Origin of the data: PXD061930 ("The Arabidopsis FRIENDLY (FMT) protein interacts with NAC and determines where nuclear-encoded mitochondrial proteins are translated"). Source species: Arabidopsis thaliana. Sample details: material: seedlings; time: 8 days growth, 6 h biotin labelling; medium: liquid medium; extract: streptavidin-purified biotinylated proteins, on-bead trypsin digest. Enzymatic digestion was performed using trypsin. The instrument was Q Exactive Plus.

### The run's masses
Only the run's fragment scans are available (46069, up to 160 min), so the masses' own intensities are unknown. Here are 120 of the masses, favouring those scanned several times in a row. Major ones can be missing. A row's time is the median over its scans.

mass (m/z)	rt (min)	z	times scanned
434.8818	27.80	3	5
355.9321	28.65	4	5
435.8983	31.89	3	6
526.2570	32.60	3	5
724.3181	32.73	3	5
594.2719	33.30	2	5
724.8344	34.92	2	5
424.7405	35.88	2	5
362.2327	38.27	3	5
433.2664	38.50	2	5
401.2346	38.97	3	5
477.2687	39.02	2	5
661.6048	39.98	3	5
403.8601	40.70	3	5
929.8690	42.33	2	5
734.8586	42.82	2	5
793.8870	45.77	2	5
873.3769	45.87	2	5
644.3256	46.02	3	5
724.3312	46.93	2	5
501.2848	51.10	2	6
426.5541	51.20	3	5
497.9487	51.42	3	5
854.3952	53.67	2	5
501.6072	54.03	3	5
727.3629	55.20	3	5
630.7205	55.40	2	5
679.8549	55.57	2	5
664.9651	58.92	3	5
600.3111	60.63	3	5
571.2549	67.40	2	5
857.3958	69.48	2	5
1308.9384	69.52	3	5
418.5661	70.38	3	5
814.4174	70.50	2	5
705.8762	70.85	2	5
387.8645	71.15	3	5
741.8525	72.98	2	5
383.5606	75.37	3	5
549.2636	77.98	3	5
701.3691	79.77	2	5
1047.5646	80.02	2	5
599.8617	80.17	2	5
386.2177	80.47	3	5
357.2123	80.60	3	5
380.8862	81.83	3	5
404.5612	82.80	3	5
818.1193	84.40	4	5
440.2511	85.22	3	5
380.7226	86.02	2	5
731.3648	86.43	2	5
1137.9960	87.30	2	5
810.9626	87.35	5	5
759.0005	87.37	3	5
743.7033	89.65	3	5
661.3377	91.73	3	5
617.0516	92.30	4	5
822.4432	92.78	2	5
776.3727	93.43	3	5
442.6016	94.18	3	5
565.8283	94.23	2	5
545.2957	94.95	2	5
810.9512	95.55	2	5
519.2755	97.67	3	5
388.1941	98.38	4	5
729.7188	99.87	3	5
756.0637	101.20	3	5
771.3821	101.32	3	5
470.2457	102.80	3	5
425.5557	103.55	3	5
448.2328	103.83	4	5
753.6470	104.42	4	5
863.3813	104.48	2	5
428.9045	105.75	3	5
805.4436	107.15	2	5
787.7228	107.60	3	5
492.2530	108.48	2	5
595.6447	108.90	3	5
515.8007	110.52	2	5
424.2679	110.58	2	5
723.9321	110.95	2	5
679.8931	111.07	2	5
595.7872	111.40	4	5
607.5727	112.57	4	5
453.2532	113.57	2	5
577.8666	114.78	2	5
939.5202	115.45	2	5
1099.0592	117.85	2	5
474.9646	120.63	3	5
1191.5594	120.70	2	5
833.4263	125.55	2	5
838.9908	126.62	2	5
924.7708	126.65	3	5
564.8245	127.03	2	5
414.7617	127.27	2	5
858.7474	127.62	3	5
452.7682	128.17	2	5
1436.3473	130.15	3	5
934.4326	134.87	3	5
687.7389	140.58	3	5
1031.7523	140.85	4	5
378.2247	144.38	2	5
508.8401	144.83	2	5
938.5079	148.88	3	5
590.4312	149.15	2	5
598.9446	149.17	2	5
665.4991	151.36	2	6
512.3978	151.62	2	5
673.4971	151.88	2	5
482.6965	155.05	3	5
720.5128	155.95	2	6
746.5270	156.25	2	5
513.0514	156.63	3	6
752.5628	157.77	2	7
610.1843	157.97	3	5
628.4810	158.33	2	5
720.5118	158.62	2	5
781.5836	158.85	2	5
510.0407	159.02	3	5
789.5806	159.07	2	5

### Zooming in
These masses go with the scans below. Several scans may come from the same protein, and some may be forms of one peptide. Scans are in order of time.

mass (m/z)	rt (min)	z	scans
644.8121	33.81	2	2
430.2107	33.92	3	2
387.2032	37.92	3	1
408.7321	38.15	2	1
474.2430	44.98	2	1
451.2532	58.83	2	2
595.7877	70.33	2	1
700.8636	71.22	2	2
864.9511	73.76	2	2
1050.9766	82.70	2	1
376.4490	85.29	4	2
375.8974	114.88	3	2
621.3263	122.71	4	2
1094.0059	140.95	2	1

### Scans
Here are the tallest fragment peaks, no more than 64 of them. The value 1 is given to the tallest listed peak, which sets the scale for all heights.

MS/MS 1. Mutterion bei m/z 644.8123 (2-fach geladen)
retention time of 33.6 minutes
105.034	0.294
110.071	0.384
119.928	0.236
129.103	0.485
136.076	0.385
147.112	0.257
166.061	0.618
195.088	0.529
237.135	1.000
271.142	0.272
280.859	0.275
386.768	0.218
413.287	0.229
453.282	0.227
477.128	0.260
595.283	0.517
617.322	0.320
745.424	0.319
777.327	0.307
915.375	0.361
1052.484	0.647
Identified fragments: y(1) +K (147.112); y(8) (1052.484); y(9)++ +H (595.283); b(2) +VH (237.135); b(7) (915.375); y(1)-H2O (129.103); imm(H) (110.071); imm(Y) (136.076)
Candidates:
1. VHEYEEQVQK, probability 90%
Source protein: Filament-like plant protein 6 (FPP6, Q9C698)

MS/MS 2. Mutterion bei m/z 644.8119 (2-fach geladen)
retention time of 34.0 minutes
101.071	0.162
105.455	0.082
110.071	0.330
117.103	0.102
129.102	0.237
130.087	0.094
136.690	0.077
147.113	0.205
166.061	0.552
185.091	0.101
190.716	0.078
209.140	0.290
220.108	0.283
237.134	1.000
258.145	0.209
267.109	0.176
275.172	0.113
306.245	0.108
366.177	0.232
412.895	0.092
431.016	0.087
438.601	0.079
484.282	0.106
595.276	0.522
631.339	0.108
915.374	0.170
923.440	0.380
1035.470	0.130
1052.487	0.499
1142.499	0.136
The same precursor as scan 1 and at about the same time. The peaks in common include scan 1's b(2), b(7), y(1), y(8) and y(9)++.
Identified fragments: y(1) +K (147.113); y(2) +Q (275.172); y(5) +EQV (631.339); y(7) +YE (923.440); y(8) +E (1052.487); y(9)++ +H (595.276); b(2) +VH (237.134); b(3) +E (366.177); b(7) (915.374); b(9) +VQ (1142.499); y(1)-H2O (129.102); y(1)-NH3 (130.087); y(2)-NH3 (258.145); y(8)-NH3 (1035.470); a(2) (209.140); internal HE (267.109); imm(Q) (101.071); imm(H) (110.071)
Candidates:
1. VHEYEEQVQK, probability 99%
Source protein: Filament-like plant protein 6 (FPP6, Q9C698)

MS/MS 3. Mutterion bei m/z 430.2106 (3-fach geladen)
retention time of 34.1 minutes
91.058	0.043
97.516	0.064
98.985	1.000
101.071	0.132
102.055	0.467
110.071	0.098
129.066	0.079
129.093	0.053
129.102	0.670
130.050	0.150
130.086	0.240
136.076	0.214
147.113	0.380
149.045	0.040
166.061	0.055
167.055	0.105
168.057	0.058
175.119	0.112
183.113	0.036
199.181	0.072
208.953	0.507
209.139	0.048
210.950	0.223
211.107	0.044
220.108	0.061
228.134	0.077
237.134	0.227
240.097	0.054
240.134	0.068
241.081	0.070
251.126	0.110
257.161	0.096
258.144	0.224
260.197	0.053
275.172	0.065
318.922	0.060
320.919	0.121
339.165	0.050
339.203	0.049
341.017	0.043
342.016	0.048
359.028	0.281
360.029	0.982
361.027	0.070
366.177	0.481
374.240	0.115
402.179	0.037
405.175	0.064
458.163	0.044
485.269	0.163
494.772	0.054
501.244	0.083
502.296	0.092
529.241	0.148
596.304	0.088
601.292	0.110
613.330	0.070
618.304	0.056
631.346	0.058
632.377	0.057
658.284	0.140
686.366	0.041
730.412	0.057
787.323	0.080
Same neutral mass as scan 2, in a different charge state and at about the same time. The peaks in common include scan 2's b(2), b(3), y(1), y(2) and y(5).
Identified fragments: y(1) +K (147.113); y(2) +Q (275.172); y(3) +V (374.240); y(4) +Q (502.296); y(5) +E (631.346); b(2) +VH (237.134); b(3) +E (366.177); b(4) +Y (529.241); b(5) +E (658.284); b(6) +E (787.323); y(1)-H2O (129.102); y(1)-NH3 (130.086); y(2)-H2O (257.161); y(2)-NH3 (258.144); y(4)-NH3 (485.269); y(5)-H2O (613.330); a(2) (209.139); a(4) (501.244); imm(Q) (101.071); imm(E) (102.055); imm(H) (110.071); imm(Y) (136.076)
Candidates:
1. VHEYEEQVQK, probability 99%
Source protein: Filament-like plant protein 6 (FPP6, Q9C698)

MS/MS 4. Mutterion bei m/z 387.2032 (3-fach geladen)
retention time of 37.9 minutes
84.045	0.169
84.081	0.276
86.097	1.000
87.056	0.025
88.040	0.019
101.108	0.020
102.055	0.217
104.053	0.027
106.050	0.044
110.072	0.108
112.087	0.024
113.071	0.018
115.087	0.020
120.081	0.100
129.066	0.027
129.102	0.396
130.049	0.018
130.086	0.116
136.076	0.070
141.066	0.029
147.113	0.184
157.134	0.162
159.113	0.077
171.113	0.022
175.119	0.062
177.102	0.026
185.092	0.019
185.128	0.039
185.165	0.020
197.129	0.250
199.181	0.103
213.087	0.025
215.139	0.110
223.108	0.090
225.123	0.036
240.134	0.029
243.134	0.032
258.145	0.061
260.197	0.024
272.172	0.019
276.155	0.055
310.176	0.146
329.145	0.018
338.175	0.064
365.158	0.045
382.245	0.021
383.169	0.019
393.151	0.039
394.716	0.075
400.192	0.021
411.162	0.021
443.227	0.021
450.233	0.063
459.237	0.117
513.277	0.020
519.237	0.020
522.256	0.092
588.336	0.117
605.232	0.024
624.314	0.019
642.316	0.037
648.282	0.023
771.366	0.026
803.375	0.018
Identified fragments: y(1) +K (147.113); y(2) +E (276.155); y(4) +NE (519.237); y(5)++ +R (338.175); y(6)++ +I (394.716); y(7)++ +E (459.237); b(2) +EL (243.134); y(1)-H2O (129.102); y(1)-NH3 (130.086); y(2)-H2O (258.145); y(7)-H2O++ (450.233); b(2)-H2O (225.123); a(1) (102.055); a(2) (215.139); internal RNE (400.192); internal EIRN (513.277); imm(E-H2O) (84.045); imm(K-NH3) (84.081); imm(L/I) (86.097); imm(N) (87.056); imm(K) (101.108); imm(R-NH3) (112.087)
Candidates:
1. ELEIRNEEK, probability 99%
Source protein: Filament-like plant protein 6 (FPP6, Q9C698) (or a close relative)

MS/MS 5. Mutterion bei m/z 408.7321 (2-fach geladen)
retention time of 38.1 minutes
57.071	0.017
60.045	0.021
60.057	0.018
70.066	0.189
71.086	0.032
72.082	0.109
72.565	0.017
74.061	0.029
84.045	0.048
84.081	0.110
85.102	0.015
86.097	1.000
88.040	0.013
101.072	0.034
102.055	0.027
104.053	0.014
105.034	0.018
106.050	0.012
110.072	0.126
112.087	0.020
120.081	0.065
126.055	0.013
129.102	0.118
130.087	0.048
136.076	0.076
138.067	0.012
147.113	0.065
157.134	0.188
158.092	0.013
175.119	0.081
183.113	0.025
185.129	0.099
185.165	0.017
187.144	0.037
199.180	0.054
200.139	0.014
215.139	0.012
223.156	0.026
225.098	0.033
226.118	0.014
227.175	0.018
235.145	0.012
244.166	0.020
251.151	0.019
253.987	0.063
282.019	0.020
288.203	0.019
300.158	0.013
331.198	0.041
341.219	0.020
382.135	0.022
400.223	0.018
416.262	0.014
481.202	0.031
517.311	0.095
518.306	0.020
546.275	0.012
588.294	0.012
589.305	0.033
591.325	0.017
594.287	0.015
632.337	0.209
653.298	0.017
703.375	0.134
Identified fragments: y(1) +R (175.119); y(2) +L (288.203); y(3) +Q (416.262); y(4) +T (517.311); y(5) +D (632.337); y(6) +A (703.375); b(2) +LA (185.129); b(3) +D (300.158); y(1)-NH3 (158.092); a(2) (157.134); p-NH3++ (400.223); imm(T) (74.061); imm(Q-NH3) (84.045); imm(L/I) (86.097); imm(D) (88.040); imm(Q) (101.072); imm(R-NH3) (112.087)
Candidates:
1. LADTQLR, probability 99%
Source protein: Filament-like plant protein 6 (FPP6, Q9C698)

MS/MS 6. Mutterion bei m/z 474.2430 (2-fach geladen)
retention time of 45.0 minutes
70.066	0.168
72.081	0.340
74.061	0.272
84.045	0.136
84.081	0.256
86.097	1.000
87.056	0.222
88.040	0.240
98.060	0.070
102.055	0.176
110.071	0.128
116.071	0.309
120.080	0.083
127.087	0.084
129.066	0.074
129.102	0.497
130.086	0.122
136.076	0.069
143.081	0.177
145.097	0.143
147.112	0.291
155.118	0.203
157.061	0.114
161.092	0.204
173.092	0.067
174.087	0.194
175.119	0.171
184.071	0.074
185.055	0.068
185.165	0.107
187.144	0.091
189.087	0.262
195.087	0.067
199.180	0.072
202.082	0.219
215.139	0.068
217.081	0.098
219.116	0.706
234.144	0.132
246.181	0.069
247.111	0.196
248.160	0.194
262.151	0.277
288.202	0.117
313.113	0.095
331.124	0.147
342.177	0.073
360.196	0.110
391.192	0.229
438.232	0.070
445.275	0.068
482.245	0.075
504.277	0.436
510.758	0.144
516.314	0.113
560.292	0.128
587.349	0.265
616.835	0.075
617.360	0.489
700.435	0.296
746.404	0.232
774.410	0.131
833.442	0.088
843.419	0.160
Identified fragments: y(1) +R (175.119); y(2) +S (262.151); y(3) +E (391.192); y(4) +L (504.277); y(5) +L (617.360); y(6) +E (746.404); y(7) +S (833.442); b(2) +NS (202.082); b(3) +E (331.124); b(2)-H2O (184.071); b(2)-NH3 (185.055); b(3)-H2O (313.113); a(1) (87.056); a(2) (174.087); imm(E-H2O) (84.045); imm(L/I) (86.097); imm(E) (102.055)
Candidates:
1. NSELLESR, probability 99%
Source protein: Filament-like plant protein 6 (FPP6, Q9C698)
Further peaks fit a co-eluting peptide: M[+15.9949]VIAAAGAVK (2+, m/z 473.77): y(1) (147.112); y(2) (246.181); b(2) (247.111); b(3) (360.196); y(5) (445.275); y(6) (516.314); y(7) (587.349); y(8) (700.435)

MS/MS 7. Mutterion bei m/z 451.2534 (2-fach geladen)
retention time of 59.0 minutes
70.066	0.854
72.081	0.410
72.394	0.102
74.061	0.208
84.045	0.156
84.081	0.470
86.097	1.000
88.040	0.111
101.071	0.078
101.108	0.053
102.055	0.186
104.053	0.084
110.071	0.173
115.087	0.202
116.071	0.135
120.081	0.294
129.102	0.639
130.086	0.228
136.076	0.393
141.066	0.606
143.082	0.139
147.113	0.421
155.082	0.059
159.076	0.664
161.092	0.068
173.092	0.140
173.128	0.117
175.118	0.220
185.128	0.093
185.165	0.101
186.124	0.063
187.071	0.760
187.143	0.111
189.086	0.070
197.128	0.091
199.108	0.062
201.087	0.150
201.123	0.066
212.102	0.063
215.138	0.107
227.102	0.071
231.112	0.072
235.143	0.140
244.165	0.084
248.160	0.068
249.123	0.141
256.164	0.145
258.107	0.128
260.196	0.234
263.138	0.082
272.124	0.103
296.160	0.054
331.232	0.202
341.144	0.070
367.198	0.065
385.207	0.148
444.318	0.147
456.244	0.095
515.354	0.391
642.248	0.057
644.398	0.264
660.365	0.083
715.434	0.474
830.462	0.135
Identified fragments: y(1) +K (147.113); y(2) +L (260.196); y(3) +A (331.232); y(4) +L (444.318); y(5) +A (515.354); y(6) +E (644.398); y(7) +A (715.434); y(8) +D (830.462); b(2) +AD (187.071); b(3) +A (258.107); y(1)-H2O (129.102); y(1)-NH3 (130.086); a(2) (159.076); internal ALA (256.164); internal AEA (272.124); internal AEAL (385.207); imm(E-H2O) (84.045); imm(K-NH3) (84.081); imm(L/I) (86.097); imm(D) (88.040); imm(K) (101.108); imm(E) (102.055)
Candidates:
1. ADAEALALK, probability 99%
Source protein: Filament-like plant protein 6 (FPP6, Q9C698)

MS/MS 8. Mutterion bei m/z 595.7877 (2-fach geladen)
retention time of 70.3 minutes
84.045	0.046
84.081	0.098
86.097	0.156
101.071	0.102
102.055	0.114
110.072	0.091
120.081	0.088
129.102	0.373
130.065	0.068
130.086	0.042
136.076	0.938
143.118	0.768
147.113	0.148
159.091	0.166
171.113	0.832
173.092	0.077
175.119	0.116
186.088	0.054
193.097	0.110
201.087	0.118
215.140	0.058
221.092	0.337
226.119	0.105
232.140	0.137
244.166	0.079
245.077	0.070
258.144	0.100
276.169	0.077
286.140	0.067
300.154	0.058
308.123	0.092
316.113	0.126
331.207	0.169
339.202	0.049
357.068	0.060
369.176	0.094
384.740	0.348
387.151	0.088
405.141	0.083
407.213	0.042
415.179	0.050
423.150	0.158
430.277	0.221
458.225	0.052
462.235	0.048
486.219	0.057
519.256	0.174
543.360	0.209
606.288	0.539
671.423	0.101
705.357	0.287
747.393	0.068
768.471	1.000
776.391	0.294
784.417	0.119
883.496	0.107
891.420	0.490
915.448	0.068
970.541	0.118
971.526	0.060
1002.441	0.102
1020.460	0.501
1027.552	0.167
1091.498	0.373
Identified fragments: y(1) +K (147.113); y(3) +WE (462.235); y(4) +G (519.256); y(5) +S (606.288); y(6) +V (705.357); y(7) +A (776.391); y(8) +D (891.420); y(9) +E (1020.460); y(10) +A (1091.498); b(2) +VA (171.113); b(3) +E (300.154); b(4) +D (415.179); b(5) +A (486.219); y(1)-H2O (129.102); y(1)-NH3 (130.086); y(2)-H2O (258.144); a(2) (143.118); a(5) (458.225); internal AE-CO (173.092); internal AE (201.087); internal ED (245.077); internal DAV (286.140); internal AED (316.113); internal AEDA (387.151); imm(E-H2O) (84.045); imm(K-NH3) (84.081); imm(E) (102.055); imm(W) (159.091)
Candidates:
1. VAEDAVSGWEK, probability 99%
Source protein: Filament-like plant protein 6 (FPP6, Q9C698)
Further peaks fit a co-eluting peptide: YGSDPQLVVGR (2+, m/z 595.81): y(1) (175.119); b(2) (221.092); y(2) (232.140); b(3) (308.123); y(3) (331.207); b(4) (423.150); y(4) (430.277); y(5) (543.360); y(6) (671.423); y(7) (768.471); y(8) (883.496); y(10) (1027.552)

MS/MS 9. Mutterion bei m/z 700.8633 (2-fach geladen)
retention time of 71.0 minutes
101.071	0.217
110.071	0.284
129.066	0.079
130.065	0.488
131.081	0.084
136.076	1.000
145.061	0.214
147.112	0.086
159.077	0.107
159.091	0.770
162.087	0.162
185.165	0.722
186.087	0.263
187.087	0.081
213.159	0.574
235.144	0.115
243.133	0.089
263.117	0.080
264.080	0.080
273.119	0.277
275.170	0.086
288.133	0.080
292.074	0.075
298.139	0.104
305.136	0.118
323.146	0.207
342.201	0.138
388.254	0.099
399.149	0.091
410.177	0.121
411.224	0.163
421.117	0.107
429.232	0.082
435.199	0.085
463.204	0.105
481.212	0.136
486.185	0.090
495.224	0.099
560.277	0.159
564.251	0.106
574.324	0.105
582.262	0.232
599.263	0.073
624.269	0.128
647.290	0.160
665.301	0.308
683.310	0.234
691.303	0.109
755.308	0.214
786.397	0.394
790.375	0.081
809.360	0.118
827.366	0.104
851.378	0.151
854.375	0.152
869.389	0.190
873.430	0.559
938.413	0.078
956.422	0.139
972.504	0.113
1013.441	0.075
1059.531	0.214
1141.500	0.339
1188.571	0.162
Identified fragments: y(1) +K (147.112); y(2) +Q (275.170); y(3) +I (388.254); y(5) +AD (574.324); y(7) +PD (786.397); y(8) +S (873.430); y(9) +V (972.504); y(10) +S (1059.531); y(11) +E (1188.571); b(2) +VL (213.159); b(3) +E (342.201); b(4) +S (429.232); b(4)-H2O (411.224); a(2) (185.165); internal PDAD (399.149); imm(Q) (101.071)
Candidates:
1. VLESVSPDADIQK, probability 90%
Source protein: Filament-like plant protein 6 (FPP6, Q9C698)
Further peaks fit a co-eluting peptide: ASSDWVMESM[+15.9949]NK (2+, m/z 700.79): b(2) (159.077); y(4) (495.224); y(5) (624.269); y(6) (755.308); y(7) (854.375)

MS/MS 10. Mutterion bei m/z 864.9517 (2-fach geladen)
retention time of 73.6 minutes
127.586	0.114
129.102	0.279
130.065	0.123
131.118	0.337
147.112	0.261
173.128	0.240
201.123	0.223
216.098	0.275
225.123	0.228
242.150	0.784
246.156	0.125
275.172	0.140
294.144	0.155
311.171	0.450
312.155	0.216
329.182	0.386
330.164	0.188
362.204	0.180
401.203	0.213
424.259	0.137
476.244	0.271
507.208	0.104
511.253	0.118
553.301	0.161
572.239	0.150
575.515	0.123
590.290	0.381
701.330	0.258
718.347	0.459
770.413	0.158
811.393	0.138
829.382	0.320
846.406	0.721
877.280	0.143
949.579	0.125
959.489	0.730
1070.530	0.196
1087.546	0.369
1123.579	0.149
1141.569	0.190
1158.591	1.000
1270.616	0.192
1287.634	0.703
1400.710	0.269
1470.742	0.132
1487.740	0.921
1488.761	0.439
Identified fragments: y(1) +K (147.112); y(2) +Q (275.172); y(3) +S (362.204); y(4) +N (476.244); y(5) +N (590.290); y(6) +Q (718.347); y(7) +Q (846.406); y(8) +L (959.489); y(9) +Q (1087.546); y(10) +A (1158.591); y(11) +E (1287.634); y(12) +L (1400.710); y(13) +S (1487.740); b(2) +LQ (242.150); b(3) +S (329.182); y(1)-H2O (129.102); y(7)-NH3 (829.382); y(9)-NH3 (1070.530); y(10)-NH3 (1141.569); b(2)-NH3 (225.123); b(3)-H2O (311.171); b(3)-NH3 (312.155); b(4)-H2O (424.259); b(5)-H2O (553.301); internal SL-CO (173.128); internal SL (201.123); internal QS (216.098); internal SLE (330.164); internal SLEA (401.203)
Candidates:
1. LQSLEAQLQQNNSQK, probability 99%
Source protein: Filament-like plant protein 6 (FPP6, Q9C698)

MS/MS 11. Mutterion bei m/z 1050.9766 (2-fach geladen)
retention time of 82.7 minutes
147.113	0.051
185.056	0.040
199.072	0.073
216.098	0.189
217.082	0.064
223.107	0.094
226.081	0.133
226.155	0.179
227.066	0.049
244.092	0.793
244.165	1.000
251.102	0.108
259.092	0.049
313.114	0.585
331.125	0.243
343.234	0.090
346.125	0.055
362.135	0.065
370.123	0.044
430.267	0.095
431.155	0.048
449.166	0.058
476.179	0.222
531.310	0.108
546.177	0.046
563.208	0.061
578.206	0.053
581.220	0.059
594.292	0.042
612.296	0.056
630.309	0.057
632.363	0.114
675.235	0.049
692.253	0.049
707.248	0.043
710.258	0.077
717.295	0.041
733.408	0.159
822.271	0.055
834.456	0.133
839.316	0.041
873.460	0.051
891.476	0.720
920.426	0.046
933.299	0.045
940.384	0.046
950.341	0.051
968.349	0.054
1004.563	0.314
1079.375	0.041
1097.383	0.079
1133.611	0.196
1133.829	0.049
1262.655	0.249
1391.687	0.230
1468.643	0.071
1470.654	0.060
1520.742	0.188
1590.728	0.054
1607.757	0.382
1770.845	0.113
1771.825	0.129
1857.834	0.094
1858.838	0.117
Identified fragments: y(1) +K (147.113); y(2) +P (244.165); y(3) +V (343.234); y(4) +S (430.267); y(5) +T (531.310); y(6) +T (632.363); y(7) +T (733.408); y(8) +T (834.456); y(9) +G (891.476); y(10) +L (1004.563); y(11) +E (1133.611); y(12) +E (1262.655); y(13) +E (1391.687); y(14) +E (1520.742); y(15) +S (1607.757); y(16) +Y (1770.845); y(17) +S (1857.834); b(2) +NE (244.092); b(3) +S (331.125); b(5) +YS (581.220); b(6) +E (710.258); b(7) +E (839.316); b(8) +E (968.349); b(9) +E (1097.383); y(2)-H2O (226.155); y(9)-H2O (873.460); y(15)-NH3 (1590.728); y(17)-H2O++ (920.426); b(2)-H2O (226.081); b(2)-NH3 (227.066); b(3)-H2O (313.114); b(4)-H2O (476.179); b(5)-H2O (563.208); b(6)-H2O (692.253); b(7)-NH3 (822.271); b(8)-H2O (950.341); b(9)-H2O (1079.375); a(2) (216.098); internal ES-H2O (199.072); internal ES (217.082); internal SY-CO (223.107); internal SY (251.102); internal EE (259.092); internal SEE (346.125); y(17) M+1 (1858.838)
Candidates:
1. NESYSEEEELGTTTTSVPK, probability 99%
Source protein: Filament-like plant protein 6 (FPP6, Q9C698)

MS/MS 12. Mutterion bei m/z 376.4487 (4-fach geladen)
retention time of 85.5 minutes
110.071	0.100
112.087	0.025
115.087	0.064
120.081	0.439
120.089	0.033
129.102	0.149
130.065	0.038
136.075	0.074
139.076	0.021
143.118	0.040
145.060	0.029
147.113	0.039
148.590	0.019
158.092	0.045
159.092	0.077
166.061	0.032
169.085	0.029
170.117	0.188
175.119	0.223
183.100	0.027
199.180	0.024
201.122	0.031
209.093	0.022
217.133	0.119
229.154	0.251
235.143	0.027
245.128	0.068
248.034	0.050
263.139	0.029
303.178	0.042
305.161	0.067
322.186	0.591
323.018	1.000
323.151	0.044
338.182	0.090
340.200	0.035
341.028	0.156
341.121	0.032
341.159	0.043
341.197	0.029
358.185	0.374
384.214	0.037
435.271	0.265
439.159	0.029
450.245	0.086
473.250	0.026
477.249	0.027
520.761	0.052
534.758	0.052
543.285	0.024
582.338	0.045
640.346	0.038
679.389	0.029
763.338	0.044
Identified fragments: y(1) +R (175.119); y(2) +F (322.186); y(3) +I (435.271); y(4) +F (582.338); y(5) +P (679.389); y(5)++ (340.200); b(4) (439.159); b(9)++ (534.758); y(1)-NH3 (158.092); y(2)-NH3 (305.161); a(2) (145.060); imm(H) (110.071); imm(R-NH3) (112.087); imm(F) (120.081)
Candidates:
1. DGEHKKEPFIFR, probability 99%
Source protein: Glutathione S-transferase F7 (GSTF7, Q9SRY5)

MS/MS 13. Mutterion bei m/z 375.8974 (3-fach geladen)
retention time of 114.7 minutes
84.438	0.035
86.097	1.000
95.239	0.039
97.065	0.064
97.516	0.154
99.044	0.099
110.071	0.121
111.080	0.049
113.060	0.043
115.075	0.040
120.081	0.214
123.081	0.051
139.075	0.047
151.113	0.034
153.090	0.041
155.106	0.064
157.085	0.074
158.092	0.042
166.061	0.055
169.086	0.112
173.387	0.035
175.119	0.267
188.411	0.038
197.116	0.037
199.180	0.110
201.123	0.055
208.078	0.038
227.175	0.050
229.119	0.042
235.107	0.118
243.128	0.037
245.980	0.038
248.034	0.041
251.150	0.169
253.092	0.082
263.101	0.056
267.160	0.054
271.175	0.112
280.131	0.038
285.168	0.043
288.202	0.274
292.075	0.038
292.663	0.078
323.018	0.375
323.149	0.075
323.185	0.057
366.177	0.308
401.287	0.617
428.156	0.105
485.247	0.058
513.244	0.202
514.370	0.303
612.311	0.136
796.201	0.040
Identified fragments: y(1) +R (175.119); y(2) +L (288.202); y(3) +L (401.287); y(4) +L (514.370); b(2) +IH (251.150); b(3) +D (366.177); b(4) +F (513.244); b(5) +V (612.311); y(1)-NH3 (158.092); y(2)-NH3 (271.175); a(4) (485.247); internal LL-CO (199.180); internal LL (227.175); internal DF-CO (235.107); internal HD (253.092); internal DF (263.101); imm(L/I) (86.097); imm(H) (110.071); imm(F) (120.081)
Candidates:
1. IHDFVLLLR, probability 99%
Source protein: Filament-like plant protein 6 (FPP6, Q9C698)

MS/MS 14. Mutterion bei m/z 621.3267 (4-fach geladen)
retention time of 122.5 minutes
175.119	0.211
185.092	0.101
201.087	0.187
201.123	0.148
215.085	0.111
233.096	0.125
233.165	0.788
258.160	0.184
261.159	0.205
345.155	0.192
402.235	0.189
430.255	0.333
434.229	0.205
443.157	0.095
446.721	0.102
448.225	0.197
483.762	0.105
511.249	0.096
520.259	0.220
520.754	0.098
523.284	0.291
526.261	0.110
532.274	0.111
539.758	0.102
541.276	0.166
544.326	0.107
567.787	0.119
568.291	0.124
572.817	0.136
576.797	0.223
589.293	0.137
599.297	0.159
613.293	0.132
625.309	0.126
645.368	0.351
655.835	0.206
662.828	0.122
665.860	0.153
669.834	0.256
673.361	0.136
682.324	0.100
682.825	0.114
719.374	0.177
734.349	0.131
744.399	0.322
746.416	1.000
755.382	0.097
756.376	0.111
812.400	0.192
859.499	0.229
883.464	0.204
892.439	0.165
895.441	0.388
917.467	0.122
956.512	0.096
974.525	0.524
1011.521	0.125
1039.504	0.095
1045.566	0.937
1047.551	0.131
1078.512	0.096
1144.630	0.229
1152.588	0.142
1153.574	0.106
Identified fragments: y(4) (402.235); y(6) +SR (645.368); y(7) +T (746.416); y(8) +I (859.499); y(8)++ (430.255); y(9) +D (974.525); y(10) +A (1045.566); y(10)++ (523.284); y(11) +V (1144.630); y(11)++ (572.817); y(12)++ +W (665.860); b(2) +LF (261.159); b(7) (895.441); b(7)++ (448.225); b(9)++ +VS (541.276); b(10) +A (1152.588); b(10)++ (576.797); b(11)++ +W (669.834); b(12)++ +V (719.374); b(14)++ +AD (812.400); y(2)-NH3 (201.123); y(9)-H2O (956.512); b(9)-H2O++ (532.274); b(10)-H2O++ (567.787); a(2) (233.165); internal PS (185.092); internal SAW (345.155); internal ERPH (520.259); b(10)-H2O++ M+1 (568.291)
Candidates:
1. LFDERPHVSAWVADITSRPSAK, probability 99%
Source protein: Glutathione S-transferase F7 (GSTF7, Q9SRY5)

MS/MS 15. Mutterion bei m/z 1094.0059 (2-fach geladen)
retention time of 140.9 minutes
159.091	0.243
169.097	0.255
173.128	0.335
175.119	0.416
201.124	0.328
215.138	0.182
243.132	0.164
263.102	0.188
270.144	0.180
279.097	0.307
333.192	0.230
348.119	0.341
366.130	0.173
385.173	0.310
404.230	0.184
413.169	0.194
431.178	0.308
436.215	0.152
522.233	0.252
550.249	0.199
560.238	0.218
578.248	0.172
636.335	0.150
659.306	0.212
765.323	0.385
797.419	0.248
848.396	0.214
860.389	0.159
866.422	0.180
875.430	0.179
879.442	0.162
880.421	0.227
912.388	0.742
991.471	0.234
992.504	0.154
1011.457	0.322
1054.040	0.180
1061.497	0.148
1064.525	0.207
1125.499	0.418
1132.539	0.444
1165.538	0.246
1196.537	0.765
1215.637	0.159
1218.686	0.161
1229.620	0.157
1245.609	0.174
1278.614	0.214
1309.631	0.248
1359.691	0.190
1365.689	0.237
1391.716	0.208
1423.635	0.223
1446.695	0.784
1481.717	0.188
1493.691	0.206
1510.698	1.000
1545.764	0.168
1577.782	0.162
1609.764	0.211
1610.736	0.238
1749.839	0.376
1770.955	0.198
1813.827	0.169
Identified fragments: y(1) +R (175.119); y(4) +AM[+15.9949]E (522.233); y(6) +NE (765.323); y(7) +F (912.388); y(8) +V (1011.457); y(9) +N (1125.499); y(10) +A (1196.537); y(11) +L (1309.631); y(13) +SN (1510.698); y(14) +V (1609.764); b(2) +SL (201.124); b(4) +DD (431.178); b(5) +F (578.248); b(9) (991.471); y(7)-CH4SO (848.396); y(9)-CH4SO (1061.497); y(10)-CH4SO (1132.539); y(13)-CH4SO (1446.695); y(14)-CH4SO (1545.764); b(4)-H2O (413.169); b(5)-H2O (560.238); b(6)-H2O (659.306); a(2) (173.128); a(5) (550.249); internal DF (263.102)
Candidates:
1. SLDDFVSNLANVFNEAM[+15.9949]ER, probability 99%
Source protein: Filament-like plant protein 6 (FPP6, Q9C698)

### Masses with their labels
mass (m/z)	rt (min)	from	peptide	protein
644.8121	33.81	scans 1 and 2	VHEYEEQVQK	FPP6
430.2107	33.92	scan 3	VHEYEEQVQK	FPP6
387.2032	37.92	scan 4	ELEIRNEEK	FPP6 (or a close relative)
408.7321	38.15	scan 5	LADTQLR	FPP6
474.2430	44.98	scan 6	NSELLESR	FPP6
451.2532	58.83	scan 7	ADAEALALK	FPP6
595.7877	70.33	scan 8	VAEDAVSGWEK	FPP6
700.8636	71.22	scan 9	VLESVSPDADIQK	FPP6
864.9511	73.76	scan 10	LQSLEAQLQQNNSQK	FPP6
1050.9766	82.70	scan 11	NESYSEEEELGTTTTSVPK	FPP6
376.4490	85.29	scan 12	DGEHKKEPFIFR	GSTF7
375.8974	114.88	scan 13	IHDFVLLLR	FPP6
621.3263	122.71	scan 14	LFDERPHVSAWVADITSRPSAK	GSTF7
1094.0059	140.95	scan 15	SLDDFVSNLANVFNEAM[+15.9949]ER	FPP6

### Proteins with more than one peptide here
- Scans 1, 2, 3, 4, 5, 6, 7, 8, 9, 10, 11, 13 and 15: 11 peptides of Filament-like plant protein 6 (FPP6, Q9C698). These scans cover residues 101-110, 142-161, 294-302, 427-434, 444-458, 587-599, 664-672, 708-726, 840-846 and 965-983 of its 1054 residues. 1 of the peptides could also come from a close relative.
- Scans 12 and 14: 2 peptides of Glutathione S-transferase F7 (GSTF7, Q9SRY5). These scans cover residues 38-49 and 185-206 of its 209 residues.